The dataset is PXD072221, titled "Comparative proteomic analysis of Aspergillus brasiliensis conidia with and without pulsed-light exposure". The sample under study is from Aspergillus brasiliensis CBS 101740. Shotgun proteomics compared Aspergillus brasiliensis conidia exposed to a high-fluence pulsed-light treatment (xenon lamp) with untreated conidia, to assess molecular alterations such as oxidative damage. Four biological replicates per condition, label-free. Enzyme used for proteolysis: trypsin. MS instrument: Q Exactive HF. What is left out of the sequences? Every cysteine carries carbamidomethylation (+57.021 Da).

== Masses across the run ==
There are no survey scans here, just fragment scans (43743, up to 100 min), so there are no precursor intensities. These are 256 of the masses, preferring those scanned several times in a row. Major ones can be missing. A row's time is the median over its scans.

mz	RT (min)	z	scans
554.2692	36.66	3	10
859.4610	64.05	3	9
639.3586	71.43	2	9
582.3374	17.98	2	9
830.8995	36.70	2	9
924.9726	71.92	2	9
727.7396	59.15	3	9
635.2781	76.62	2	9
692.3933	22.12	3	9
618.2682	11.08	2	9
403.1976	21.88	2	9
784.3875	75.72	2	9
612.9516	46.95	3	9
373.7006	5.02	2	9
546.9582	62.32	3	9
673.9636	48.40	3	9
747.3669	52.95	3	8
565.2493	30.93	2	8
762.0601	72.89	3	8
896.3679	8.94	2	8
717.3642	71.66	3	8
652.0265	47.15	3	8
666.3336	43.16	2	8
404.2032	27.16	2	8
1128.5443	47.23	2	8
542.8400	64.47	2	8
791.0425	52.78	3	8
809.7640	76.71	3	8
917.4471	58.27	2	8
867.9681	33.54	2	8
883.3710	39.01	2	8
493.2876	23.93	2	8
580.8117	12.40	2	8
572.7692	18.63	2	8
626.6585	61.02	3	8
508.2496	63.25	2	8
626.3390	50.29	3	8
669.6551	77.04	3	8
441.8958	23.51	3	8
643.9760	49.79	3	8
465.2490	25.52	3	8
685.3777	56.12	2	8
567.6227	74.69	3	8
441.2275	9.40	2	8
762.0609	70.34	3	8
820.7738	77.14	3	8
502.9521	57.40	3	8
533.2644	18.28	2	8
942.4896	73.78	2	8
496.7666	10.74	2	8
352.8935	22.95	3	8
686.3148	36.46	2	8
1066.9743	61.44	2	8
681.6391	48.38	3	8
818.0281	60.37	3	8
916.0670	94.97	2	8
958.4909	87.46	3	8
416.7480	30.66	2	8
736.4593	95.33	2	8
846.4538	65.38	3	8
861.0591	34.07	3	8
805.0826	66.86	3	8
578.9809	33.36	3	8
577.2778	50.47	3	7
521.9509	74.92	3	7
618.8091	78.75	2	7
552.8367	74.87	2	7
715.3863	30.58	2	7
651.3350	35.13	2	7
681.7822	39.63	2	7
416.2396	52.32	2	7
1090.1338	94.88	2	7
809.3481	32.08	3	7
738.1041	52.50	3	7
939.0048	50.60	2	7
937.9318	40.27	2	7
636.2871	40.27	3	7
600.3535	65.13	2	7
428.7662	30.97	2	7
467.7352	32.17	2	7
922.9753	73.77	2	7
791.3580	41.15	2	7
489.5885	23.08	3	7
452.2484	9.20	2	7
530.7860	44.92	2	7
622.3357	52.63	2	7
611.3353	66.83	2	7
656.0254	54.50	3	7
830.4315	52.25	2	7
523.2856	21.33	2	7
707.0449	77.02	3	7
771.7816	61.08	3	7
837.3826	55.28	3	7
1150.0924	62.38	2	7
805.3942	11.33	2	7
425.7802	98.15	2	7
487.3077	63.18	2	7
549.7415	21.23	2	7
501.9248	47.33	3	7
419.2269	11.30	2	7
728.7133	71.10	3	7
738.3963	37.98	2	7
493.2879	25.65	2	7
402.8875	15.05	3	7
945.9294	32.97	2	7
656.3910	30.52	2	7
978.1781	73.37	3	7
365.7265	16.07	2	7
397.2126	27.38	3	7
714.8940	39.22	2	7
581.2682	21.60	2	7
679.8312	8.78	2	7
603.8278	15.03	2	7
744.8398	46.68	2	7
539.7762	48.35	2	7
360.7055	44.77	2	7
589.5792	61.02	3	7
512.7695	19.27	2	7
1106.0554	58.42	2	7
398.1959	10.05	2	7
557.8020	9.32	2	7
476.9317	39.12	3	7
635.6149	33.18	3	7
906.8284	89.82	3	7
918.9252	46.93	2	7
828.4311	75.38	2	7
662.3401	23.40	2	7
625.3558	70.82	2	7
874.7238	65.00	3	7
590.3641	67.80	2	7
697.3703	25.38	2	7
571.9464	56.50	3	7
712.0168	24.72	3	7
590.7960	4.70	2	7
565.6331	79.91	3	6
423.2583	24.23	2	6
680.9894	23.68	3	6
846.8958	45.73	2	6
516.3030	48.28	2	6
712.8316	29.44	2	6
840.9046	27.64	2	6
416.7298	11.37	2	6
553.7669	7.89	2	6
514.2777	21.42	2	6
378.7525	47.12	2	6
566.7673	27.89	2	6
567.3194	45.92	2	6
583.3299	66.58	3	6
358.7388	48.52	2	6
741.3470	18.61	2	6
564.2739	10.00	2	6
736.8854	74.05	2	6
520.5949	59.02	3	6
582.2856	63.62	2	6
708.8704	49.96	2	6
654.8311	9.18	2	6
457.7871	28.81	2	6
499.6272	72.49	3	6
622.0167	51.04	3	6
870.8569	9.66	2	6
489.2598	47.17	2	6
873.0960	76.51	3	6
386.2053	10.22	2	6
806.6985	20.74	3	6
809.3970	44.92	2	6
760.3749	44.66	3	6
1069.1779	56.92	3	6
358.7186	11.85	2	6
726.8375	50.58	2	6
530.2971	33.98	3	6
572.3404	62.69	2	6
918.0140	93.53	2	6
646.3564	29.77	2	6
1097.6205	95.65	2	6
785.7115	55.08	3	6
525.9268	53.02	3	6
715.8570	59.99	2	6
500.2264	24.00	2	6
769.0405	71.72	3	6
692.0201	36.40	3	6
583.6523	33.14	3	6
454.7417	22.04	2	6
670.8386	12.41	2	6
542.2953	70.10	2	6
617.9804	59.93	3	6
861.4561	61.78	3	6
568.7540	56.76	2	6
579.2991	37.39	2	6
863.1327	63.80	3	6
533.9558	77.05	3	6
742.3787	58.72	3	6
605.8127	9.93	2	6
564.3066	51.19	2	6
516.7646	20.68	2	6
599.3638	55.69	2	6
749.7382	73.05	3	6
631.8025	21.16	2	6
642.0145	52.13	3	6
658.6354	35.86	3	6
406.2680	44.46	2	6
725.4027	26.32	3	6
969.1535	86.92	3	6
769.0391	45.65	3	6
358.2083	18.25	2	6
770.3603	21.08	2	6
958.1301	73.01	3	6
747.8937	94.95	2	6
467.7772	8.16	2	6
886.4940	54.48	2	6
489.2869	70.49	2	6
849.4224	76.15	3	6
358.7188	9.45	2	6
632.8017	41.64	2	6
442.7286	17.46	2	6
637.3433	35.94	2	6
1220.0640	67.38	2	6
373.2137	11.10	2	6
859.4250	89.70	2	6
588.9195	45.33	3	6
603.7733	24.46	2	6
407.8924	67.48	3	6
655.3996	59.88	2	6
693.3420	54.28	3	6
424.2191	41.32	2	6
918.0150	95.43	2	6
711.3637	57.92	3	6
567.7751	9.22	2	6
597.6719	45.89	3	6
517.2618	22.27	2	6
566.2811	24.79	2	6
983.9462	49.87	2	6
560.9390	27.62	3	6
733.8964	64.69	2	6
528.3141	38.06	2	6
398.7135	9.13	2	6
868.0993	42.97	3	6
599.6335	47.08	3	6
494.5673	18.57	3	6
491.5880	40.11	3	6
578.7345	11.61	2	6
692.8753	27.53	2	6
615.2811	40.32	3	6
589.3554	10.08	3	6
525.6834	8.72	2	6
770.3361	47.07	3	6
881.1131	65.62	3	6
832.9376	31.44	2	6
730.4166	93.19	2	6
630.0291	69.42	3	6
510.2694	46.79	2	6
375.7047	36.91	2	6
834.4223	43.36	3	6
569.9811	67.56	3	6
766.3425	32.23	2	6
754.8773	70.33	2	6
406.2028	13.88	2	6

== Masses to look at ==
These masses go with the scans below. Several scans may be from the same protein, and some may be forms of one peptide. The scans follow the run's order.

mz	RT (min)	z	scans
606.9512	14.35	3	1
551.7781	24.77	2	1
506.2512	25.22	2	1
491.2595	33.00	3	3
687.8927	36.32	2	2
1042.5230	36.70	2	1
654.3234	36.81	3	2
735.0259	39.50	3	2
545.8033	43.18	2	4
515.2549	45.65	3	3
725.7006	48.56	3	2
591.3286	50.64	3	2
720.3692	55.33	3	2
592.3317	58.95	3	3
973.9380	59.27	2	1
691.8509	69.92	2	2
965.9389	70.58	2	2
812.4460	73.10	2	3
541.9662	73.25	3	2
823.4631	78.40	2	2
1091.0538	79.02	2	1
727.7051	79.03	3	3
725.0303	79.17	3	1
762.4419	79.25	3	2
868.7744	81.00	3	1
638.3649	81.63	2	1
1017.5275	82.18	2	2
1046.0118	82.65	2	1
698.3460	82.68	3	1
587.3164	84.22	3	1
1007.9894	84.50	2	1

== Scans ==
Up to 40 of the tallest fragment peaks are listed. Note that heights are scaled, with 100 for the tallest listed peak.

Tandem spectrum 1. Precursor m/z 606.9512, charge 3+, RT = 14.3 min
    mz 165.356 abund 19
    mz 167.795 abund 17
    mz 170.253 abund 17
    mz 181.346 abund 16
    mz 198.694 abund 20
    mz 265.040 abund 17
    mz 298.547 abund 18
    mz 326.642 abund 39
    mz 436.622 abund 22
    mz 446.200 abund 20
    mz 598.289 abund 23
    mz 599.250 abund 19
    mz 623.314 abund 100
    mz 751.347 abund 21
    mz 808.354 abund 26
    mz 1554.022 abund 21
Peak assignments: b5²⁺ 326.642, b8-H2O²⁺ 446.200, y5 623.314, b6 751.347, b7 808.354
Possible sequences:
1) RHNEDVGTATDPSTYR (prob. 0.90)
Source protein: Lactoylglutathione lyase (ASPBRDRAFT_190969, A0A1L9V154)

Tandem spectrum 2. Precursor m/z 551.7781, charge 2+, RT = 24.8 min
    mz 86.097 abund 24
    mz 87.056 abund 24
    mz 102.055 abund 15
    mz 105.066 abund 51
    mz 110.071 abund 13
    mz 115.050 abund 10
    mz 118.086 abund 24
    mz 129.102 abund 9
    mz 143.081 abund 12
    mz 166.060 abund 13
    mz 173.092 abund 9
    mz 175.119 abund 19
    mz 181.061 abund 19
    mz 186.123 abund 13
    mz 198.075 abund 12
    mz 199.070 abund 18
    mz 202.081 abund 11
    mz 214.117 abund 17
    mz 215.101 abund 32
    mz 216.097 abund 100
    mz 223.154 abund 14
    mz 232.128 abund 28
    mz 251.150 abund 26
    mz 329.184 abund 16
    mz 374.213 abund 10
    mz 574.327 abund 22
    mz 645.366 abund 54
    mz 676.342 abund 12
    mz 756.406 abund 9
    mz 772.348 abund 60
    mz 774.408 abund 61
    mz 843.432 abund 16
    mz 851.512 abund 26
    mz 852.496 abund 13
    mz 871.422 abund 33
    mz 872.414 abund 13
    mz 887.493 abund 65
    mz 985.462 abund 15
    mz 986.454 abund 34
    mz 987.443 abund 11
Peak assignments: a2 87.056, Imm-E 102.055, b2 115.050, y1 118.086, b3 202.081, y2-H2O 214.117, y2-NH3 215.101, y2 232.128, b8 772.348, a9 843.432, b9 871.422, b10 985.462
Possible sequences:
1) GGSEGRVEVNV (prob. 0.99)
Source protein: ATP citrate synthase (ASPBRDRAFT_113236, A0A1L9V0Q9)
Probable second peptide in the scan: SQLEASIQAR [z=2] - y1 175.119, b2 216.097, y3 374.213, y5 574.327, y6 645.366, y7 774.408, y8 887.493

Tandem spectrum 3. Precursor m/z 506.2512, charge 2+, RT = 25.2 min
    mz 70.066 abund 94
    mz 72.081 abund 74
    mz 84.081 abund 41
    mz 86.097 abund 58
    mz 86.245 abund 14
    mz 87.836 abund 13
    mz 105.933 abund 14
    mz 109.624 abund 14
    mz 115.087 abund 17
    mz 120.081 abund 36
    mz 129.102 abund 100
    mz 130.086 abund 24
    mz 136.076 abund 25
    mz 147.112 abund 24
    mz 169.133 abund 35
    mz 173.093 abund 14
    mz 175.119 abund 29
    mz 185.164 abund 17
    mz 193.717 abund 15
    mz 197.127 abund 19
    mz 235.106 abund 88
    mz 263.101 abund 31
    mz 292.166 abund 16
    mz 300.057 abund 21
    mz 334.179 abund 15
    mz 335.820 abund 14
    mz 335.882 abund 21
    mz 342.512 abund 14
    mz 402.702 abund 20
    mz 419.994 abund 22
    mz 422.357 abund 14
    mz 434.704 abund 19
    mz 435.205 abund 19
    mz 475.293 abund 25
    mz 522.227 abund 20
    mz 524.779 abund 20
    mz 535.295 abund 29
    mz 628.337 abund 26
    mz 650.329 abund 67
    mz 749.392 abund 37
Peak assignments: Imm-V 72.081, Imm-K-NH3 84.081, Imm-F 120.081, y1-H2O 129.102, y1-NH3 130.086, y1 147.112, a2 235.106, b2 263.101, a3 334.179, y4 535.295, y5 650.329, y6 749.392
Possible sequences:
1) DFVDTMRK (prob. 0.95)
Source protein: ATP citrate synthase (ASPBRDRAFT_113236, A0A1L9V0Q9)

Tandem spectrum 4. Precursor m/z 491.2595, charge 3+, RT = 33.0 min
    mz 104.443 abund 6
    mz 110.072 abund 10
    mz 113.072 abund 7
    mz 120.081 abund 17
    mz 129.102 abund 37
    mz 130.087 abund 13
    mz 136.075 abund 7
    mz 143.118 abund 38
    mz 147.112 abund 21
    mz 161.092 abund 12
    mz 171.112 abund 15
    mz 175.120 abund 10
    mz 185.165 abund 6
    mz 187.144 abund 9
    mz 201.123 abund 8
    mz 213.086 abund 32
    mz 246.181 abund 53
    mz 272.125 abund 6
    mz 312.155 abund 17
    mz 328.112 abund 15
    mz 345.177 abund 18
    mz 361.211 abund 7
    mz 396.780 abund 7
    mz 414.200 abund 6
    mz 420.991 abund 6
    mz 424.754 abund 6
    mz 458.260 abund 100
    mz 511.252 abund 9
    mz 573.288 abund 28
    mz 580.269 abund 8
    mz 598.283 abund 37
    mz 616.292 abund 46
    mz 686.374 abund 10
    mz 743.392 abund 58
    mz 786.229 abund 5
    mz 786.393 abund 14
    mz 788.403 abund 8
Peak assignments: y1-H2O 129.102, y1-NH3 130.087, internal LG-CO 143.118, y1 147.112, internal LG 171.112, internal SL 201.123, internal DP 213.086, y2 246.181, internal PSS 272.125, internal PDV 312.155, internal DPD 328.112, b3 345.177, y3 361.211, y4 458.260, b5-H2O 511.252, y5 573.288, b6-H2O 598.283, b6 616.292, y6 686.374, y7 743.392, b8 786.393
Possible sequences:
1) KTDPSSLGIDPDVK (prob. 0.99)
Source protein: Carboxypeptidase (ASPBRDRAFT_148929, A0A1L9UNY5)

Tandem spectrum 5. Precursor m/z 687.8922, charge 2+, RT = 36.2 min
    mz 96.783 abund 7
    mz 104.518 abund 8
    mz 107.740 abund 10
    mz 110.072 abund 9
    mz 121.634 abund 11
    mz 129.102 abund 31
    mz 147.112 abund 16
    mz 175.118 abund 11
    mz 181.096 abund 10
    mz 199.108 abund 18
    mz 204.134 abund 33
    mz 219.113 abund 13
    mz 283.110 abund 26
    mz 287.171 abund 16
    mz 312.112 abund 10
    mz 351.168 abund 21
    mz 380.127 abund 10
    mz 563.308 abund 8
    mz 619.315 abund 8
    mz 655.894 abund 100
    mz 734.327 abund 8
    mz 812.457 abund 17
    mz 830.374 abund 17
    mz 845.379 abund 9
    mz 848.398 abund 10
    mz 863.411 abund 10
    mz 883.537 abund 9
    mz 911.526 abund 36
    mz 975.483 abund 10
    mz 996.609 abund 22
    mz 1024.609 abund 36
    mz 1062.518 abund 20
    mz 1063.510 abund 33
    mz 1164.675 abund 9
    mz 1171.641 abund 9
Peak assignments: y1-H2O 129.102, y1 147.112, y2 204.134, y3-CH4SO 287.171, y3 351.168, precursor-CH4SO²⁺ 655.894, b8 812.457, a9 883.537, b9 911.526, a10 996.609, b10 1024.609, b12-CH4SO 1164.675, b11 1171.641
Possible sequences:
1) LSLRGEGVVLM[+15.9949]GK (prob. 0.90)
Source protein: 60S acidic ribosomal protein P0 (ASPBRDRAFT_120598, A0A1L9UU18)

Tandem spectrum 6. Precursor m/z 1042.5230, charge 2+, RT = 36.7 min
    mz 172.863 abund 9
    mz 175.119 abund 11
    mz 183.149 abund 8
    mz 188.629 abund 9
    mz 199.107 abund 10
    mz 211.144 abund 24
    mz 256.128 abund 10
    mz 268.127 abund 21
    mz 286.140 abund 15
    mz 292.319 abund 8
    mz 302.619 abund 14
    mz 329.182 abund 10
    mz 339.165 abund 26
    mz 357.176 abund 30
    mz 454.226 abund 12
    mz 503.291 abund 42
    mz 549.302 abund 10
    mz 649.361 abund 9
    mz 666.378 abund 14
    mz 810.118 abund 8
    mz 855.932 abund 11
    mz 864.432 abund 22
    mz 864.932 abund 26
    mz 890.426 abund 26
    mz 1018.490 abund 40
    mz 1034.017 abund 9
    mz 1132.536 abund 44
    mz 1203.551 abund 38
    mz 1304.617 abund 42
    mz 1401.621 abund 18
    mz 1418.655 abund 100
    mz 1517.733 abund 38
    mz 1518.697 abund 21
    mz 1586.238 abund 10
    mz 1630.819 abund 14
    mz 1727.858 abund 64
Peak assignments: y1 175.119, internal PL-CO 183.149, b2 199.107, internal PL 211.144, internal SAP 256.128, b3-H2O 268.127, b3 286.140, a4 329.182, b4-H2O 339.165, b4 357.176, b5 454.226, y4 503.291, b6-H2O 549.302, b7 666.378, y17-NH3²⁺ 855.932, y17²⁺ 864.432, y17²⁺ M+1 864.932, y8 890.426, y10 1018.490, precursor-NH3²⁺ 1034.017, y11 1132.536, y12 1203.551, y13 1304.617, y14-NH3 1401.621, y14 1418.655, y15 1517.733, y16 1630.819, y17 1727.858
Possible sequences:
1) PTSAPLVNTANGASANDNITR (prob. 0.99)
Source protein: ATP citrate synthase (ASPBRDRAFT_113236, A0A1L9V0Q9)

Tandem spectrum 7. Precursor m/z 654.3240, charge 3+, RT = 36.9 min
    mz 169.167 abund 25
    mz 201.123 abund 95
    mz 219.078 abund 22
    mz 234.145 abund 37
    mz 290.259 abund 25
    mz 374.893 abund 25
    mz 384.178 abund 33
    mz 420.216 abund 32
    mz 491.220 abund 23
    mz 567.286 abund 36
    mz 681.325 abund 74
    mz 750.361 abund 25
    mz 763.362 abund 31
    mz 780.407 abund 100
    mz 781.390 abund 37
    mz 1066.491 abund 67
Peak assignments: internal TV 201.123, b2 219.078, b7²⁺ 384.178, y4 420.216, b9²⁺ 491.220, y5 567.286, y6 681.325, y7-NH3 763.362, y7 780.407
Possible sequences:
1) AM[+15.9949]AKHPDVDTVVNFASSR (prob. 0.90)
Source protein: ATP citrate synthase (ASPBRDRAFT_113236, A0A1L9V0Q9)

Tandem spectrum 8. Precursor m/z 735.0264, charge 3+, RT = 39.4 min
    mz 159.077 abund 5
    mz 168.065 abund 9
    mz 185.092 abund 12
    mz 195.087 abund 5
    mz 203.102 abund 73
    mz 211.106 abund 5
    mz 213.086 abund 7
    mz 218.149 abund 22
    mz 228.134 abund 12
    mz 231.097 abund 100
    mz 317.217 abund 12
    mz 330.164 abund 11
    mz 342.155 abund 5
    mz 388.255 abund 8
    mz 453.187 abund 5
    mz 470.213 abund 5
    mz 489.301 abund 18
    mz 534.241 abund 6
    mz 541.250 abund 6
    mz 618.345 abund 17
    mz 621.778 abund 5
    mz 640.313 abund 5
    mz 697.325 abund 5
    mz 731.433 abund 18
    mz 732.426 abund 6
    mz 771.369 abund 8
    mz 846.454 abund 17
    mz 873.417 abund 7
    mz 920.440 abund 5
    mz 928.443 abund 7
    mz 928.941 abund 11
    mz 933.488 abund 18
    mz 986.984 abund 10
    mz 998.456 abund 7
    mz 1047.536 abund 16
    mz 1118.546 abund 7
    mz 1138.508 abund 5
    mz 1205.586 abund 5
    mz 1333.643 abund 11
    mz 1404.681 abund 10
Peak assignments: internal AS 159.077, internal GH 195.087, a2 203.102, b2-H2O 213.086, y2 218.149, internal VQ 228.134, b2 231.097, y3 317.217, b3 330.164, internal FGH 342.155, y4 388.255, internal QFGH 470.213, y5 489.301, b11-H2O²⁺ 534.241, y6 618.345, y7 731.433, y16²⁺ 771.369, y8 846.454, y18²⁺ 873.417, y19-H2O²⁺ 928.443, y19-NH3²⁺ 928.941, y9 933.488, y20²⁺ 986.984, b10 998.456, y10 1047.536, b12-H2O 1138.508, y12 1205.586, y14 1333.643, y15 1404.681
Possible sequences:
1) TEVQFGHAGASANSDLETAVAK (prob. 0.99)
Source protein: ATP citrate synthase (ASPBRDRAFT_113236, A0A1L9V0Q9)

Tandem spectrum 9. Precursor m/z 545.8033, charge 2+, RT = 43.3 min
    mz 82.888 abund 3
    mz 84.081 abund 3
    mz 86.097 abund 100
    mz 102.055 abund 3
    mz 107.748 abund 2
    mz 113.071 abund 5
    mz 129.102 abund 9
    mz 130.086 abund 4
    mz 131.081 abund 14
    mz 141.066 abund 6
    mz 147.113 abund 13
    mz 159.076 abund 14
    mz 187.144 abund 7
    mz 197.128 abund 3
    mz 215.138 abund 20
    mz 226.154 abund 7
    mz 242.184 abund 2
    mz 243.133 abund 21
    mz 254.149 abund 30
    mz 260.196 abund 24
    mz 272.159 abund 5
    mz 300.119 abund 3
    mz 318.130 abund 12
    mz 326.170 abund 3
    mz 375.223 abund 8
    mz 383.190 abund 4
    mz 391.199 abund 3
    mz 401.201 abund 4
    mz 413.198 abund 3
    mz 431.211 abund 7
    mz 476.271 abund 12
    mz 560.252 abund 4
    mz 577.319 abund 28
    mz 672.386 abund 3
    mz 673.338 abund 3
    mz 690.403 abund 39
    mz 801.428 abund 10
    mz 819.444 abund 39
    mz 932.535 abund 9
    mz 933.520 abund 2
Peak assignments: Imm-K-NH3 84.081, Imm-L/I 86.097, Imm-E 102.055, y1-H2O 129.102, y1-NH3 130.086, a2 131.081, b2-H2O 141.066, y1 147.113, b2 159.076, internal TI-CO 187.144, internal TI-H2O 197.128, internal TI 215.138, y2-H2O 242.184, internal IE 243.133, b3-H2O 254.149, y2 260.196, b3 272.159, internal TTD-H2O 300.119, internal TTD 318.130, y3 375.223, b4-H2O 383.190, b4 401.201, internal ITTD 431.211, y4 476.271, y5 577.319, y6-H2O 672.386, y6 690.403, y7-H2O 801.428, y7 819.444, y8 932.535
Possible sequences:
1) GTIEITTDLK (prob. 0.99)
Source protein: 60S acidic ribosomal protein P0 (ASPBRDRAFT_120598, A0A1L9UU18)

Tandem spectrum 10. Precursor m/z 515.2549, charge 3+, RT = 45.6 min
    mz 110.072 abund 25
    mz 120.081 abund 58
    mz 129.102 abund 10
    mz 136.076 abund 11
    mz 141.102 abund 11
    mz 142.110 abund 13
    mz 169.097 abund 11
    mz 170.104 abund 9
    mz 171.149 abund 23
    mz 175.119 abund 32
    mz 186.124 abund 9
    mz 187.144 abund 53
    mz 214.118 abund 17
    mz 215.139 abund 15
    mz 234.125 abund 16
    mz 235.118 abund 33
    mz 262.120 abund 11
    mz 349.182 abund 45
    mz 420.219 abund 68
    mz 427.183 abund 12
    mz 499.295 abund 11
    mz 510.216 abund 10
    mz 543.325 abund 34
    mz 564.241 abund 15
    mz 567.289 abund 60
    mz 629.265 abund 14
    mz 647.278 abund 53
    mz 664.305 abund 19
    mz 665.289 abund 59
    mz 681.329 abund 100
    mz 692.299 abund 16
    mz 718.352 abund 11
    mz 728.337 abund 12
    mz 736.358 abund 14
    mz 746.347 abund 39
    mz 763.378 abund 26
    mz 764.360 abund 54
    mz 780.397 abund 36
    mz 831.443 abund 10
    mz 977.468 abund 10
Against scan 7, the neutral mass is about 417.21 Da lighter. Shared peaks include scan 7's y4, y5, y6 and y7.
Peak assignments: Imm-H 110.072, Imm-F 120.081, y1 175.119, internal VN-CO 186.124, internal VN 214.118, internal NF-CO 234.125, b2 235.118, internal NF 262.120, y3 349.182, y4 420.219, internal PDVD 427.183, b5 564.241, y5 567.289, b6-H2O 647.278, y6-NH3 664.305, b6 665.289, y6 681.329, a7 736.358, b7-H2O 746.347, y7-NH3 763.378, b7 764.360, y7 780.397, b9 977.468
Possible sequences:
1) HPDVDTVVNFASSR (prob. 0.99)
Source protein: ATP citrate synthase (ASPBRDRAFT_113236, A0A1L9V0Q9)

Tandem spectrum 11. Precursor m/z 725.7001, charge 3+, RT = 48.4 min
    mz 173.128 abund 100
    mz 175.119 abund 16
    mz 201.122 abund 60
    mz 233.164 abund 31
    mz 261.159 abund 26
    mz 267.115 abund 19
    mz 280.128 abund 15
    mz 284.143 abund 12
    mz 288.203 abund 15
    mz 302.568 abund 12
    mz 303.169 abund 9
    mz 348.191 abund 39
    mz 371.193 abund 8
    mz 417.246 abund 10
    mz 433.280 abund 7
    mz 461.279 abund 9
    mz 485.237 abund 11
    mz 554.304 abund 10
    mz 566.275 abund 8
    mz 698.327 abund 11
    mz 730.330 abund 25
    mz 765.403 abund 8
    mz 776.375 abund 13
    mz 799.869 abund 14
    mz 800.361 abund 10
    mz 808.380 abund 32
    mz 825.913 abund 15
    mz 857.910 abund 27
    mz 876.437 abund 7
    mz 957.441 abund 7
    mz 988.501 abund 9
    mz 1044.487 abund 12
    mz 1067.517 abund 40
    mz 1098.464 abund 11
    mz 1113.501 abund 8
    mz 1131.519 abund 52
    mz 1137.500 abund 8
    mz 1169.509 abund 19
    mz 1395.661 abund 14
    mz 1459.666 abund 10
Peak assignments: a2 173.128, y1 175.119, b2 201.122, internal FI-CO 233.164, internal FI 261.159, y2 288.203, b3 348.191, internal VGVD 371.193, y3 417.246, a4 433.280, b4 461.279, y4 554.304, y12²⁺ 730.330, y6-CH4SO 765.403, y14-CH4SO²⁺ 776.375, y14-NH3²⁺ 799.869, y14²⁺ 808.380, y15-CH4SO²⁺ 825.913, y15²⁺ 857.910, y8 1044.487, y9-CH4SO 1067.517, y9-H2O 1113.501, y9 1131.519, y12-CH4SO 1395.661, y12 1459.666
Possible sequences:
1) TVFIVGVDNVSSQQM[+15.9949]HEIR (prob. 0.99)
Source protein: 60S acidic ribosomal protein P0 (ASPBRDRAFT_120598, A0A1L9UU18)

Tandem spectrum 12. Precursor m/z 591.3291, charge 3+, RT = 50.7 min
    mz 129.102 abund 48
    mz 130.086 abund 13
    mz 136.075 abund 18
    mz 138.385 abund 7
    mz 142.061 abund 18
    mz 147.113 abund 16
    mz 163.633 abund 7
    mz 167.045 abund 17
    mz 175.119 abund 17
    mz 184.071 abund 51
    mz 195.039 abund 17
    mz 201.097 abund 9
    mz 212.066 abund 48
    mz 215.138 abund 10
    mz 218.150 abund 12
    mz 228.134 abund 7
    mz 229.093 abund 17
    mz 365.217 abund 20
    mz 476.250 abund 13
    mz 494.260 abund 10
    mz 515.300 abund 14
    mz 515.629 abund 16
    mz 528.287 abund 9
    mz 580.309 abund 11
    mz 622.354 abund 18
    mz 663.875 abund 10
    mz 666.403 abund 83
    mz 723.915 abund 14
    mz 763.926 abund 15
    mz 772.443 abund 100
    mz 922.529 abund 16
Peak assignments: y1-H2O 129.102, y1-NH3 130.086, y1 147.113, a2 201.097, b2-NH3 212.066, y2 218.150, b2 229.093, y3 365.217, y4-H2O 476.250, y4 494.260, y13³⁺ 515.300, y13³⁺ M+1 515.629, y5 622.354, y11²⁺ 666.403, y12²⁺ 723.915, y13-NH3²⁺ 763.926, y13²⁺ 772.443
Possible sequences:
1) NNPDLRVELVKEFAK (prob. 0.99)
Source protein: ATP citrate synthase (ASPBRDRAFT_113236, A0A1L9V0Q9)

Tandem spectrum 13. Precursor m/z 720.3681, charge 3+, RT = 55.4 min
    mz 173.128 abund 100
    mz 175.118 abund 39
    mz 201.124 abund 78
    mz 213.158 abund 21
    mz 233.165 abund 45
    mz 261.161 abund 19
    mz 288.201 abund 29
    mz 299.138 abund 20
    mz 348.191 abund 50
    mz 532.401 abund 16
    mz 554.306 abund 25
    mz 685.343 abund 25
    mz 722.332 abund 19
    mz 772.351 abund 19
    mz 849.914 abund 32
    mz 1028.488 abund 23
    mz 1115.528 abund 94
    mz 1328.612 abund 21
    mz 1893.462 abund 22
Against scan 11, this peptide measures about 16.00 Da lighter. The peaks in common include that scan's b2, b3, y1, y2 and y4. Shifted by that mass, divided by the ion's charge: that scan's y8 to 1028.488, y9 to 1115.528, y12²⁺ to 722.332, y15²⁺ to 849.914.
Peak assignments: a2 173.128, y1 175.118, b2 201.124, internal IV 213.158, internal FI-CO 233.165, internal FI 261.161, y2 288.201, b3 348.191, y4 554.306, y5 685.343, y12²⁺ 722.332, y15²⁺ 849.914, y8 1028.488, y9 1115.528, y11 1328.612
Possible sequences:
1) TVFIVGVDNVSSQQMHEIR (prob. 0.99)
Source protein: 60S acidic ribosomal protein P0 (ASPBRDRAFT_120598, A0A1L9UU18)

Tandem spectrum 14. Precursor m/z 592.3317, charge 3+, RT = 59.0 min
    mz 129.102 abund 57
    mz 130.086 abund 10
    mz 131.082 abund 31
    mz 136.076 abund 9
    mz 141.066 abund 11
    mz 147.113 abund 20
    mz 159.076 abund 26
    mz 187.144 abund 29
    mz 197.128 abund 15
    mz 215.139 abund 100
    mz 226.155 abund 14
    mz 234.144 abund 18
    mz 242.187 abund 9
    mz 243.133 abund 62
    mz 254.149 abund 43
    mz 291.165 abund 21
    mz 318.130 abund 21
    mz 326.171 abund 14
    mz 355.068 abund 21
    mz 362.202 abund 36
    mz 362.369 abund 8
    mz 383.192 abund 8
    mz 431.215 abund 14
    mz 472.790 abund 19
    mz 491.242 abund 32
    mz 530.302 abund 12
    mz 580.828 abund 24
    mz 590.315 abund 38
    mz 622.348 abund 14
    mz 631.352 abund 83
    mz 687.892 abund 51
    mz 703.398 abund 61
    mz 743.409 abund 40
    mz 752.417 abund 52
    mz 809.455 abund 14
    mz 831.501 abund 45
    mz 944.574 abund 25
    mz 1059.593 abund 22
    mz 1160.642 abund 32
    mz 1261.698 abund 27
Relative to scan 9, this peptide measures about 684.38 Da heavier. Shared peaks include scan 9's b2 and y1. Moved by the same mass: that scan's y2 to 944.574 (y9 here), y3 to 1059.593 (y10 here), y4 to 1160.642 (y11 here), y5 to 1261.698 (y12 here).
Peak assignments: y1-H2O 129.102, y1-NH3 130.086, a2 131.082, b2-H2O 141.066, y1 147.113, b2 159.076, internal TI-CO 187.144, internal TI-H2O 197.128, internal TI 215.139, y2 234.144, internal LK 242.187, internal IE 243.133, b3-H2O 254.149, y3 291.165, internal TTD 318.130, y4 362.202, b4-H2O 383.192, internal ITTD 431.215, y9²⁺ 472.790, y5 491.242, y10²⁺ 530.302, y11²⁺ 580.828, y6 590.315, y12-H2O²⁺ 622.348, y12²⁺ 631.352, y13²⁺ 687.892, y7 703.398, y14-H2O²⁺ 743.409, y14²⁺ 752.417, y8 831.501, y9 944.574, y10 1059.593, y11 1160.642, y12 1261.698
Possible sequences:
1) GTIEITTDLKLVEAGSK (prob. 0.99)
Source protein: 60S acidic ribosomal protein P0 (ASPBRDRAFT_120598, A0A1L9UU18)

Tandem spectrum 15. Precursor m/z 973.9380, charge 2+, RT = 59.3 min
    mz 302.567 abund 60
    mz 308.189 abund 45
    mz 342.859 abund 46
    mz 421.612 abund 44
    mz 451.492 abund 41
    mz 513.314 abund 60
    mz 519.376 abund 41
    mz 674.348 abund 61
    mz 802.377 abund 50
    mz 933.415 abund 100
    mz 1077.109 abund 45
Peak assignments: y4 513.314, y6 802.377, y7 933.415
Possible sequences:
1) SVYSSTM[+15.9949]ELMECPQIR (prob. 0.60)
Source protein: ATP citrate synthase (ASPBRDRAFT_113236, A0A1L9V0Q9), if the peptide is right

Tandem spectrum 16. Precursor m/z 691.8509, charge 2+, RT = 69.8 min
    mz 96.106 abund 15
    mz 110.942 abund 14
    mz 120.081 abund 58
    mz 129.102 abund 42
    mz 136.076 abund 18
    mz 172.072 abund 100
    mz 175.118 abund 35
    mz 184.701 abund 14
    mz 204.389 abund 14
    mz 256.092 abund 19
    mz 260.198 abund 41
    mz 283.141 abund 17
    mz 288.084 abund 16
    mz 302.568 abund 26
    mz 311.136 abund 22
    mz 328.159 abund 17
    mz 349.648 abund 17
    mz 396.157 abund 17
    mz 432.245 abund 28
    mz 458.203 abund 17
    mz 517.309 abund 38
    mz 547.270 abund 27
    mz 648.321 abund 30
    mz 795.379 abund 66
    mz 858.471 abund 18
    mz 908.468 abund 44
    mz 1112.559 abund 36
Peak assignments: Imm-F 120.081, y1-H2O 129.102, b2 172.072, y2 260.198, internal N[+0.9840]GD 288.084, b4-NH3 311.136, b4 328.159, y4 432.245, b5-NH3 458.203, y5 547.270, y6 648.321, y7 795.379, y8 908.468, y10 1112.559
Possible sequences:
1) GNVGFIFTN[+0.9840]GDLK (prob. 0.99)
Source protein: 60S acidic ribosomal protein P0 (ASPBRDRAFT_120598, A0A1L9UU18)

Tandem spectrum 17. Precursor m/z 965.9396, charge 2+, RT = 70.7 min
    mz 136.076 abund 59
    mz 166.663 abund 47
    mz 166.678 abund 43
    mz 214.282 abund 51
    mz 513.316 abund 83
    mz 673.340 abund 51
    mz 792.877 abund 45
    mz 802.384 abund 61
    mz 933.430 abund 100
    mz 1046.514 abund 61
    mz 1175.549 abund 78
Peak assignments: Imm-Y 136.076, y4 513.316, y5 673.340, y6 802.384, y7 933.430, y8 1046.514, y9 1175.549
Possible sequences:
1) SVYSSTMELMECPQIR (prob. 0.90)
Source protein: ATP citrate synthase (ASPBRDRAFT_113236, A0A1L9V0Q9)

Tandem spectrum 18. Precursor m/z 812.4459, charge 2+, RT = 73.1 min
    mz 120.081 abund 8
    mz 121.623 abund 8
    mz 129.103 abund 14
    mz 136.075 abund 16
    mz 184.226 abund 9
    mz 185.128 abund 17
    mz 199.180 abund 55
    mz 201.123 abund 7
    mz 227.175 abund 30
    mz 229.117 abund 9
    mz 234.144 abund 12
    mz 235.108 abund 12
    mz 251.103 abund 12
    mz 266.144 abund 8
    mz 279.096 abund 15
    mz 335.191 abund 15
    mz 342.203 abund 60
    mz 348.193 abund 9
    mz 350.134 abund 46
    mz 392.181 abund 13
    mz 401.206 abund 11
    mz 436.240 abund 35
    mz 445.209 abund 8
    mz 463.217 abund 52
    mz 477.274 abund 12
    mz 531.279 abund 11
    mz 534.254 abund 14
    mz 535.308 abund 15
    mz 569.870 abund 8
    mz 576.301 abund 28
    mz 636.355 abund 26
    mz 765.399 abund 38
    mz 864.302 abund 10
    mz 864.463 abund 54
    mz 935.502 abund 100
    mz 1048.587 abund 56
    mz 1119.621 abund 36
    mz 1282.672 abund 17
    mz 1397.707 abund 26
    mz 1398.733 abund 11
Peak assignments: y1-H2O 129.103, Imm-Y 136.075, internal AI 185.128, a2 199.180, internal TV 201.123, b2 227.175, internal LD 229.117, y2 234.144, internal YA 235.108, internal DY-CO 251.103, internal DY 279.096, y3 335.191, b3 342.203, internal YAI 348.193, internal DYA 350.134, internal LDY 392.181, y4 436.240, internal LDYA 463.217, y5 535.308, b5 576.301, y6 636.355, y7 765.399, y8 864.463, y9 935.502, y10 1048.587, y11 1119.621, y12 1282.672, y13 1397.707
Possible sequences:
1) LLDYAIAVETVTTSK (prob. 0.99)
Source protein: ATP citrate synthase (ASPBRDRAFT_113236, A0A1L9V0Q9)

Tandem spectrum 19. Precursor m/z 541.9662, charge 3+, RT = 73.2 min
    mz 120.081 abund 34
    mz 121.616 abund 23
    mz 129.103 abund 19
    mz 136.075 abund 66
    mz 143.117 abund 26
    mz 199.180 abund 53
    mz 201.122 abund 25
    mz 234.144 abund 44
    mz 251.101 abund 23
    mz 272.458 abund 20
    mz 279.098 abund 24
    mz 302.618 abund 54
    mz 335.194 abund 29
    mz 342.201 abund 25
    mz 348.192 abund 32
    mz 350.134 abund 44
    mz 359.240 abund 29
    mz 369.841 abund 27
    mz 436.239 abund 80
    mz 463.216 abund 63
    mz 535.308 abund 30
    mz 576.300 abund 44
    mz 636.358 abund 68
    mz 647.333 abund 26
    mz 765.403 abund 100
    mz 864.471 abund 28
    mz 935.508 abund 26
Same neutral mass as scan 18, in a different charge state and at about the same time. The peaks in common include that scan's y2, y3, y4, y5, y6, y7, y8 and y9.
Peak assignments: y1-H2O 129.103, Imm-Y 136.075, a2 199.180, internal TV 201.122, y2 234.144, internal DY-CO 251.101, internal DY 279.098, y3 335.194, b3 342.201, internal YAI 348.192, internal DYA 350.134, y4 436.239, internal LDYA 463.216, y5 535.308, b5 576.300, y6 636.358, y7 765.403, y8 864.471, y9 935.508
Possible sequences:
1) LLDYAIAVETVTTSK (prob. 0.99)
Source protein: ATP citrate synthase (ASPBRDRAFT_113236, A0A1L9V0Q9)

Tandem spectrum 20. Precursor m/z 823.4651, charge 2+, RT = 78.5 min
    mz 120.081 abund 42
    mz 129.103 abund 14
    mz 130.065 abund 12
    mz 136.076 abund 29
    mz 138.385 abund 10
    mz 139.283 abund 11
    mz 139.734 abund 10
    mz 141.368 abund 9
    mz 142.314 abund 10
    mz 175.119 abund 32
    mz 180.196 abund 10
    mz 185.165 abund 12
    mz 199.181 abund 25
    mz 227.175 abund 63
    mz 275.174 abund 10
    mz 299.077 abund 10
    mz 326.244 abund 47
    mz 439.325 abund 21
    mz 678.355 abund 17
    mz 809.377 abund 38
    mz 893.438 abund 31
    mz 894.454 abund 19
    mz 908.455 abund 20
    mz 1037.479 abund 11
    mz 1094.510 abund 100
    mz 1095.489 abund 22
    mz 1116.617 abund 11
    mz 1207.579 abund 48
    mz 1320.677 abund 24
Peak assignments: Imm-Y 136.076, y1 175.119, a2 199.181, b2 227.175, b3 326.244, b4 439.325, y7 809.377, y8 908.455, y9 1037.479, y10 1094.510, y12 1320.677
Possible sequences:
1) ILVLLGEVGGVEEYR (prob. 0.99)
Source protein: ATP citrate synthase (ASPBRDRAFT_113236, A0A1L9V0Q9)

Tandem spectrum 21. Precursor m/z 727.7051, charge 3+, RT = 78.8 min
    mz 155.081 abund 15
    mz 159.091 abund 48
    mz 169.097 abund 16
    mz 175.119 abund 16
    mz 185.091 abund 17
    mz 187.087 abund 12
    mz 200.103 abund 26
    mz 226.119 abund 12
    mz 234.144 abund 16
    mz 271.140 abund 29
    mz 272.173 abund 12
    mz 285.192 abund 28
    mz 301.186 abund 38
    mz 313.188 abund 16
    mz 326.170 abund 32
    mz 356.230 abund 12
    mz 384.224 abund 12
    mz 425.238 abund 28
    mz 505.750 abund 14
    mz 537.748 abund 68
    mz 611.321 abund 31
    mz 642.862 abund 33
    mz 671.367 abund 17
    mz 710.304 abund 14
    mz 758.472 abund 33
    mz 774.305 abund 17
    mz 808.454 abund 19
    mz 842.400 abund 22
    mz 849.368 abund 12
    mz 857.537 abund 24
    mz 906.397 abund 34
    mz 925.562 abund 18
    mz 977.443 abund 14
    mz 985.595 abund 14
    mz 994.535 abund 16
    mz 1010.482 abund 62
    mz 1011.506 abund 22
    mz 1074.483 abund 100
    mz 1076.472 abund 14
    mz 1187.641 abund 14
Peak assignments: internal PG 155.081, Imm-W 159.091, internal AP 169.097, b3 200.103, internal PAG 226.119, a4 285.192, y3 301.186, b4 313.188, internal PLD 326.170, a5 356.230, b5 384.224, internal PLDV 425.238, y11-CH4SO²⁺ 505.750, y11²⁺ 537.748, internal PLDVW 611.321, b9 808.454, y16-NH3²⁺ 842.400, y8 849.368, y9 906.397, y10 977.443, b10 994.535, y11-CH4SO 1010.482, y11 1074.483
Possible sequences:
1) AGAIAPLDVWIPAGNTGM[+15.9949]EPGK (prob. 0.90)
Source protein: 60S acidic ribosomal protein P0 (ASPBRDRAFT_120598, A0A1L9UU18)

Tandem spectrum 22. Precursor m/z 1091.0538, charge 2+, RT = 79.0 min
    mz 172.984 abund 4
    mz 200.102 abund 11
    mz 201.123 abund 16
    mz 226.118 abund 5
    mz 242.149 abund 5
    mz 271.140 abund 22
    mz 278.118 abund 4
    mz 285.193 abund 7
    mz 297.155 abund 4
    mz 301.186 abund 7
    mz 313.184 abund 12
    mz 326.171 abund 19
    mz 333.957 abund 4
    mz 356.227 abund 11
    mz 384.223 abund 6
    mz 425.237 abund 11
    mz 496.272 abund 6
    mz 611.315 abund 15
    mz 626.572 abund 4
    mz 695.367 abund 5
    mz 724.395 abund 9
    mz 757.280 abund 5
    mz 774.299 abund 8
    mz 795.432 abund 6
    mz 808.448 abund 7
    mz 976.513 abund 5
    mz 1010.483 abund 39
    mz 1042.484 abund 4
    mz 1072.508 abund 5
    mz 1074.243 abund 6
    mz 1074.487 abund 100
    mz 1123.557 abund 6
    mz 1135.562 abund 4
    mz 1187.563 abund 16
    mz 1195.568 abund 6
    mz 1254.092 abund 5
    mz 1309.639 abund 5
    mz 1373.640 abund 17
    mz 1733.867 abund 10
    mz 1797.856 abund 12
The same neutral mass as scan 21, at another charge and at about the same time. The peaks in common include scan 21's b3, b4, b5, b9, y3 and y11.
Peak assignments: b3 200.102, internal PAG 226.118, internal GAI 242.149, y3 301.186, b4 313.184, internal PLD 326.171, a5 356.227, b5 384.223, internal PLDV 425.237, internal PLDVW 611.315, internal PLDVWI 724.395, b9 808.448, b10-H2O 976.513, y11-CH4SO 1010.483, y11 1074.487, y12 1187.563, y13-CH4SO 1309.639, y13 1373.640, b18-H2O 1733.867, y17 1797.856
Possible sequences:
1) AGAIAPLDVWIPAGNTGM[+15.9949]EPGK (prob. 0.90)
Source protein: 60S acidic ribosomal protein P0 (ASPBRDRAFT_120598, A0A1L9UU18)

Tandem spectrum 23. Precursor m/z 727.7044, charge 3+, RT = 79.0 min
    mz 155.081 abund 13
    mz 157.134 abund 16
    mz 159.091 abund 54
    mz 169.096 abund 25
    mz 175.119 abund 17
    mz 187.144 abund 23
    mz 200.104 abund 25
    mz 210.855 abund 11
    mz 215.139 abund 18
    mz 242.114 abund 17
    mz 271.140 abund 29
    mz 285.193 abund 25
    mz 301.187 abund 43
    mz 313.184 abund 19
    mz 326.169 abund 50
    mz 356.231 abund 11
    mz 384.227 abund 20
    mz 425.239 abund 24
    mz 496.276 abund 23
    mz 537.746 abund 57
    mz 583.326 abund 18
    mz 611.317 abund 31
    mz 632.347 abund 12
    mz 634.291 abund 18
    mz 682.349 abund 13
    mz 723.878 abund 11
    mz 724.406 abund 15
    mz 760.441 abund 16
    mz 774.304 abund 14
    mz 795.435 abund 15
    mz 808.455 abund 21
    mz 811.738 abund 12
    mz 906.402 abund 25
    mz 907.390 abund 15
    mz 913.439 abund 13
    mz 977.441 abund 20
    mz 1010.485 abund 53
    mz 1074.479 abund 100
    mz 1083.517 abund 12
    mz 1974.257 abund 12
The same neutral mass as scan 22, at another charge and at about the same time. The peaks in common include that scan's b3, b4, b5, b9, y3 and y11.
Peak assignments: internal PG 155.081, Imm-W 159.091, internal AP 169.096, b3 200.104, a4 285.193, y3 301.187, b4 313.184, internal PLD 326.169, a5 356.231, b5 384.227, internal PLDV 425.239, y11²⁺ 537.746, internal PLDVW 611.317, y6 634.291, internal PLDVWI 724.406, b9 808.455, y9 906.402, y10-CH4SO 913.439, y10 977.441, y11 1074.479
Possible sequences:
1) AGAIAPLDVWIPAGNTGM[+15.9949]EPGK (prob. 0.90)
Source protein: 60S acidic ribosomal protein P0 (ASPBRDRAFT_120598, A0A1L9UU18)

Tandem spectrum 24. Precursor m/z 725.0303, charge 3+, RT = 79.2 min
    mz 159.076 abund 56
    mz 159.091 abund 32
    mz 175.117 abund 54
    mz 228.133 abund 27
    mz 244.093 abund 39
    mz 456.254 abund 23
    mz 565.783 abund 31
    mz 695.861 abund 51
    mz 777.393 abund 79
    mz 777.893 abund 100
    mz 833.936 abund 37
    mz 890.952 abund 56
Peak assignments: a2 159.076, y1 175.117, internal NL 228.133, b3 244.093, y10²⁺ 565.783, y12²⁺ 695.861, y13²⁺ 777.393, y13²⁺ M+1 777.893, y14²⁺ 833.936, y15²⁺ 890.952
Possible sequences:
1) DAGFNLYFLGYPAANPERR with an M+2 precursor (prob. 0.90)
Source protein: Lactoylglutathione lyase (ASPBRDRAFT_190969, A0A1L9V154)

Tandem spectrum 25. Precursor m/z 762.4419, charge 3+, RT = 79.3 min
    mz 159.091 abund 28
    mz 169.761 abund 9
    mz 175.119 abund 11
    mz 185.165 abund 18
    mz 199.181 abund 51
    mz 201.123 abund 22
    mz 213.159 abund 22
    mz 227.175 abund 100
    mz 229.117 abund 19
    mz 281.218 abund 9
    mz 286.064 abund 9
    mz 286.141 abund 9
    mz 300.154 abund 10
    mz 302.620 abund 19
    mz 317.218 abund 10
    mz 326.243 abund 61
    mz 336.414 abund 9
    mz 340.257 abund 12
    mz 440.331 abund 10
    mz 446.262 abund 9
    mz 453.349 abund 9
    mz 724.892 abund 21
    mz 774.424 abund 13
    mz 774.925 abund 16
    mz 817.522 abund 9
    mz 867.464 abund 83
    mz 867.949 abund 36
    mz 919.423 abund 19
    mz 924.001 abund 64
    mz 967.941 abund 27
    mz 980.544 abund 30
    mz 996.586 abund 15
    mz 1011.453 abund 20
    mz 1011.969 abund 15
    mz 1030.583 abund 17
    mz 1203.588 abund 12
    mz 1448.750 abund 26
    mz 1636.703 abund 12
Peak assignments: internal LV-CO 185.165, a2 199.181, internal EV-CO 201.123, internal LV 213.159, b2 227.175, internal EV 229.117, internal GEV 286.141, internal LGE 300.154, y3 317.218, b3 326.243, y4 446.262, y13²⁺ 724.892, y14²⁺ 774.424, y14²⁺ M+1 774.925, y16²⁺ 867.464, y17²⁺ 924.001, y18²⁺ 980.544
Possible sequences:
1) ILVLLGEVGGVEEYRVIEAVK (prob. 0.90)
Source protein: ATP citrate synthase (ASPBRDRAFT_113236, A0A1L9V0Q9)

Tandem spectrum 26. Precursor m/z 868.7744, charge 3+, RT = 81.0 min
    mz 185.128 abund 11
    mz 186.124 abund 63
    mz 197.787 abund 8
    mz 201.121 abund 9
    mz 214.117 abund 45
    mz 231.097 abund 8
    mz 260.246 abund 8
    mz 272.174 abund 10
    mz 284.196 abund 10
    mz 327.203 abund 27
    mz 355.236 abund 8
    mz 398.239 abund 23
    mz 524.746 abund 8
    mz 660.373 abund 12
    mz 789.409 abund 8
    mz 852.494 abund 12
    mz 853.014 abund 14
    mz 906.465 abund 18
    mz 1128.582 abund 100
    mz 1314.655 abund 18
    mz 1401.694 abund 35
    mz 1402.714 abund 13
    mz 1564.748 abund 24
Peak assignments: internal IA 185.128, a2 186.124, b2 214.117, internal ET 231.097, internal VIA 284.196, b3 327.203, b4 398.239, y5 660.373, y6 789.409, y9 1128.582, y10 1314.655, y11 1401.694, y12 1564.748
Possible sequences:
1) NVIAVALETEYSWPEIEELKDR (prob. 0.90)
Source protein: 60S acidic ribosomal protein P0 (ASPBRDRAFT_120598, A0A1L9UU18)

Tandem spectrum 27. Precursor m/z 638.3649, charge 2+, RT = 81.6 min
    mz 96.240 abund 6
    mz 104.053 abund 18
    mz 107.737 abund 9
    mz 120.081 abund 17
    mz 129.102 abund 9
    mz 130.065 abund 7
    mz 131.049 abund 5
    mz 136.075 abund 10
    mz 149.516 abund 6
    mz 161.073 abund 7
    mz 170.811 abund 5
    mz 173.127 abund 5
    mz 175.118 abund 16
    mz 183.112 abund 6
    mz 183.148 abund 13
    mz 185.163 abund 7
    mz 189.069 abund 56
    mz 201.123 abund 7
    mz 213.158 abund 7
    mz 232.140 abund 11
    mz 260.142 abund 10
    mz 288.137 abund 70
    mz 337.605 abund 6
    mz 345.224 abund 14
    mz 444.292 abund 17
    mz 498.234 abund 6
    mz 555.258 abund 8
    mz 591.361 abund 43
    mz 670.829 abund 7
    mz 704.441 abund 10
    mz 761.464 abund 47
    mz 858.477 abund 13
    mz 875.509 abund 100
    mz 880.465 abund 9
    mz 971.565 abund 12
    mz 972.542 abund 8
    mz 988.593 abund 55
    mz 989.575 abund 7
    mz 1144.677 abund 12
Peak assignments: Imm-M 104.053, Imm-F 120.081, a2 161.073, y1 175.118, internal VL-CO 185.163, b2 189.069, internal VL 213.158, y2 232.140, a3 260.142, b3 288.137, y3 345.224, y4 444.292, b5-NH3 498.234, b6-NH3 555.258, y5 591.361, y6 704.441, y7 761.464, y8-NH3 858.477, y8 875.509, y9-NH3 971.565, y9 988.593, y11 1144.677
Possible sequences:
1) MGVLNGLFVLGR (prob. 0.99)
Source protein: ATP citrate synthase (ASPBRDRAFT_113236, A0A1L9V0Q9)

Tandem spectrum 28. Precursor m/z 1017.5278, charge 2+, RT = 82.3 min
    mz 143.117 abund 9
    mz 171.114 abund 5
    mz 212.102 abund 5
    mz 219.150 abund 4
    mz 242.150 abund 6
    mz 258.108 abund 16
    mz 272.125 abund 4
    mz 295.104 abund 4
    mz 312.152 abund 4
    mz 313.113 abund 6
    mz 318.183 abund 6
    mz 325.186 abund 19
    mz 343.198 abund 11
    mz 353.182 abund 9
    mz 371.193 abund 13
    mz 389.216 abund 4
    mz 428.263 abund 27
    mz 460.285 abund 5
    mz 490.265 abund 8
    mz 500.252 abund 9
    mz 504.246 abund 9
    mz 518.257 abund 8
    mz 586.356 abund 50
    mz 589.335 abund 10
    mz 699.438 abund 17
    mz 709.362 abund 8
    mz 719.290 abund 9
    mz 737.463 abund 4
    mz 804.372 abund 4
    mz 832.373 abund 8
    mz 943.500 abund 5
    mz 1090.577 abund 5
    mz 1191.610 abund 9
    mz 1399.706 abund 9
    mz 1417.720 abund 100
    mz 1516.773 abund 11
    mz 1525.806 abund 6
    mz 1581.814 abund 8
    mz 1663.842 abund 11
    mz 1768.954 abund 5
Peak assignments: internal GI-CO 143.117, internal GI 171.114, internal AGI 242.150, b3 258.108, internal GIF 318.183, a4 343.198, b4-H2O 353.182, b4 371.193, internal AGIF 389.216, a5 490.265, b5-H2O 500.252, b5 518.257, y5 586.356, y6 699.438, y12²⁺ 709.362, internal PETFED 719.290, y8 943.500, y9 1090.577, y10 1191.610, y12-H2O 1399.706, y12 1417.720, y13 1516.773, y14 1663.842
Possible sequences:
1) EAGIFVPETFEDLPQTLK (prob. 0.99)
Source protein: ATP citrate synthase (ASPBRDRAFT_113236, A0A1L9V0Q9)

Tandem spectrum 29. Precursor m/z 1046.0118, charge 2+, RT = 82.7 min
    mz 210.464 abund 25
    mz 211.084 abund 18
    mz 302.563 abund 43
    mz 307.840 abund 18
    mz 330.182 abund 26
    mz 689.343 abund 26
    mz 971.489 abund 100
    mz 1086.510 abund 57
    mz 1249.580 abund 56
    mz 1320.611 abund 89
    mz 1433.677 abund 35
Peak assignments: b3-H2O 330.182, y6 689.343, y9 971.489, y10 1086.510, y11 1249.580, y12 1320.611, y13 1433.677
Possible sequences:
1) FSLYFLAYDGPQSLQGER (prob. 0.90)
Source protein: Lactoylglutathione lyase (ASPBRDRAFT_190969, A0A1L9V154)

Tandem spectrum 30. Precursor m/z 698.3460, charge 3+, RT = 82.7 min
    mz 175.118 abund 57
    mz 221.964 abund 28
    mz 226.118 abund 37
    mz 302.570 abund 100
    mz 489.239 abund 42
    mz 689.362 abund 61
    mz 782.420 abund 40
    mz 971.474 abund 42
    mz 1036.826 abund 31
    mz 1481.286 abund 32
Peak assignments: y1 175.118, internal PQ 226.118, y4 489.239, y6 689.362, y9 971.474
Possible sequences:
1) FSLYFLAYDGPQSLQGER with an M+2 precursor (prob. 0.60)
Source protein: Lactoylglutathione lyase (ASPBRDRAFT_190969, A0A1L9V154), if the peptide is right

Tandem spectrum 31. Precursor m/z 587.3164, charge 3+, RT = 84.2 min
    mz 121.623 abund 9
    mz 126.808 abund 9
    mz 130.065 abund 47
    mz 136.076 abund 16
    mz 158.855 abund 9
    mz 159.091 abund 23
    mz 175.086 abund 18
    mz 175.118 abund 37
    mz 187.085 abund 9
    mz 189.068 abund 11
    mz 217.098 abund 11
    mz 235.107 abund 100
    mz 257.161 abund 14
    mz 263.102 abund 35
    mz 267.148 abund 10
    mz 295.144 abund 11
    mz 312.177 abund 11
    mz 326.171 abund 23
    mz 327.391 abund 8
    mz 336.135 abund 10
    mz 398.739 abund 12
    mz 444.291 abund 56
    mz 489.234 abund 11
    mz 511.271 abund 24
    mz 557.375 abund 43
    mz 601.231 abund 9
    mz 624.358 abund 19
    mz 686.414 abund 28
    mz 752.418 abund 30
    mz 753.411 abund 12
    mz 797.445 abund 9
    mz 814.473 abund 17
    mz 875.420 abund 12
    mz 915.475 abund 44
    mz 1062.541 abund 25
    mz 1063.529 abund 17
Peak assignments: Imm-Y 136.076, Imm-W 159.091, y1 175.118, y2-NH3 257.161, internal PID 326.171, y7-H2O²⁺ 398.739, y4 444.291, internal PIDY 489.234, y5 557.375, y6 686.414, y7-NH3 797.445, y7 814.473, b7 875.420
Possible sequences:
1) IPIDYSWAQELGLVR (prob. 0.90)
Source protein: ATP citrate synthase (ASPBRDRAFT_113236, A0A1L9V0Q9)
Probable second peptide in the scan: DFVGMFFYQIAQHR [z=3] - b2 263.102, y2 312.177, y4 511.271, y5 624.358, y7 915.475, y8 1062.541

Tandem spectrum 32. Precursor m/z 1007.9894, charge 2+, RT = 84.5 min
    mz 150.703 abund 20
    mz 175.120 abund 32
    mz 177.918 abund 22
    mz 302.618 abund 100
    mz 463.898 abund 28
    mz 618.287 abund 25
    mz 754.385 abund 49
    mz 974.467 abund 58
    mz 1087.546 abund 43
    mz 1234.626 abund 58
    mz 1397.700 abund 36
Peak assignments: y1 175.120, b6 618.287, y7 754.385, y9 974.467, y10 1087.546, y11 1234.626, y12 1397.700
Possible sequences:
1) DAGFNLYFLGYPAANPER (prob. 0.90)
Source protein: Lactoylglutathione lyase (ASPBRDRAFT_190969, A0A1L9V154)

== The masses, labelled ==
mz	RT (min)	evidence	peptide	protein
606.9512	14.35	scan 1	RHNEDVGTATDPSTYR	Lactoylglutathione lyase (A0A1L9V154)
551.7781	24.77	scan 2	GGSEGRVEVNV	ATP citrate synthase (A0A1L9V0Q9)
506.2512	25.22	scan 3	DFVDTMRK	ATP citrate synthase (A0A1L9V0Q9)
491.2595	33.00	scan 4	KTDPSSLGIDPDVK	Carboxypeptidase (A0A1L9UNY5)
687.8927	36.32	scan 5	LSLRGEGVVLM[+15.9949]GK	60S acidic ribosomal protein P0 (A0A1L9UU18)
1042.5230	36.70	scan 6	PTSAPLVNTANGASANDNITR	ATP citrate synthase (A0A1L9V0Q9)
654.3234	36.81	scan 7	AM[+15.9949]AKHPDVDTVVNFASSR	ATP citrate synthase (A0A1L9V0Q9)
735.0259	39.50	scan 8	TEVQFGHAGASANSDLETAVAK	ATP citrate synthase (A0A1L9V0Q9)
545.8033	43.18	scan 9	GTIEITTDLK	60S acidic ribosomal protein P0 (A0A1L9UU18)
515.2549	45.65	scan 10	HPDVDTVVNFASSR	ATP citrate synthase (A0A1L9V0Q9)
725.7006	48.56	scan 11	TVFIVGVDNVSSQQM[+15.9949]HEIR	60S acidic ribosomal protein P0 (A0A1L9UU18)
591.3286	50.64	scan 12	NNPDLRVELVKEFAK	ATP citrate synthase (A0A1L9V0Q9)
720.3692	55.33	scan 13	TVFIVGVDNVSSQQMHEIR	60S acidic ribosomal protein P0 (A0A1L9UU18)
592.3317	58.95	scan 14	GTIEITTDLKLVEAGSK	60S acidic ribosomal protein P0 (A0A1L9UU18)
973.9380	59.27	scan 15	SVYSSTM[+15.9949]ELMECPQIR (uncertain)	ATP citrate synthase (A0A1L9V0Q9), if the peptide is right
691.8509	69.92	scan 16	GNVGFIFTN[+0.9840]GDLK	60S acidic ribosomal protein P0 (A0A1L9UU18)
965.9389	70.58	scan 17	SVYSSTMELMECPQIR	ATP citrate synthase (A0A1L9V0Q9)
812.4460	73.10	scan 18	LLDYAIAVETVTTSK	ATP citrate synthase (A0A1L9V0Q9)
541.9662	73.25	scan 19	LLDYAIAVETVTTSK	ATP citrate synthase (A0A1L9V0Q9)
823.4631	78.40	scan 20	ILVLLGEVGGVEEYR	ATP citrate synthase (A0A1L9V0Q9)
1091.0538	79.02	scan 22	AGAIAPLDVWIPAGNTGM[+15.9949]EPGK	60S acidic ribosomal protein P0 (A0A1L9UU18)
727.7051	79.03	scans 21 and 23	AGAIAPLDVWIPAGNTGM[+15.9949]EPGK	60S acidic ribosomal protein P0 (A0A1L9UU18)
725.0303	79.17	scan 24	DAGFNLYFLGYPAANPERR with an M+2 precursor	Lactoylglutathione lyase (A0A1L9V154)
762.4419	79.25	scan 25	ILVLLGEVGGVEEYRVIEAVK	ATP citrate synthase (A0A1L9V0Q9)
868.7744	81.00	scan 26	NVIAVALETEYSWPEIEELKDR	60S acidic ribosomal protein P0 (A0A1L9UU18)
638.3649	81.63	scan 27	MGVLNGLFVLGR	ATP citrate synthase (A0A1L9V0Q9)
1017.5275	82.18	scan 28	EAGIFVPETFEDLPQTLK	ATP citrate synthase (A0A1L9V0Q9)
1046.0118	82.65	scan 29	FSLYFLAYDGPQSLQGER	Lactoylglutathione lyase (A0A1L9V154)
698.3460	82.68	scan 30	FSLYFLAYDGPQSLQGER with an M+2 precursor (uncertain)	Lactoylglutathione lyase (A0A1L9V154), if the peptide is right
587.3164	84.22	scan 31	IPIDYSWAQELGLVR	ATP citrate synthase (A0A1L9V0Q9)
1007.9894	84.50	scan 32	DAGFNLYFLGYPAANPER	Lactoylglutathione lyase (A0A1L9V154)

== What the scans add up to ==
- Scans 1, 24, 29 and 32: 4 peptides of Lactoylglutathione lyase (ASPBRDRAFT_190969, A0A1L9V154). These scans cover residues 45-62, 150-165 and 199-217 of its 318 residues. Scan 30 may belong here too.
- Scans 2, 3, 6, 7, 8, 10, 12, 17, 18, 19, 20, 25, 27, 28 and 31: 14 peptides of ATP citrate synthase (ASPBRDRAFT_113236, A0A1L9V0Q9). These scans cover residues 2-22, 104-137, 257-277, 299-320, 326-343, 366-380, 503-510, 526-540, 548-562, 599-610 and 646-656 of its 656 residues. Scan 15 may belong here too.
- Scans 5, 9, 11, 13, 14, 16, 21, 22, 23 and 26: 7 peptides of 60S acidic ribosomal protein P0 (ASPBRDRAFT_120598, A0A1L9UU18). These scans cover residues 24-55, 82-94, 111-132, 148-164 and 245-266 of its 312 residues.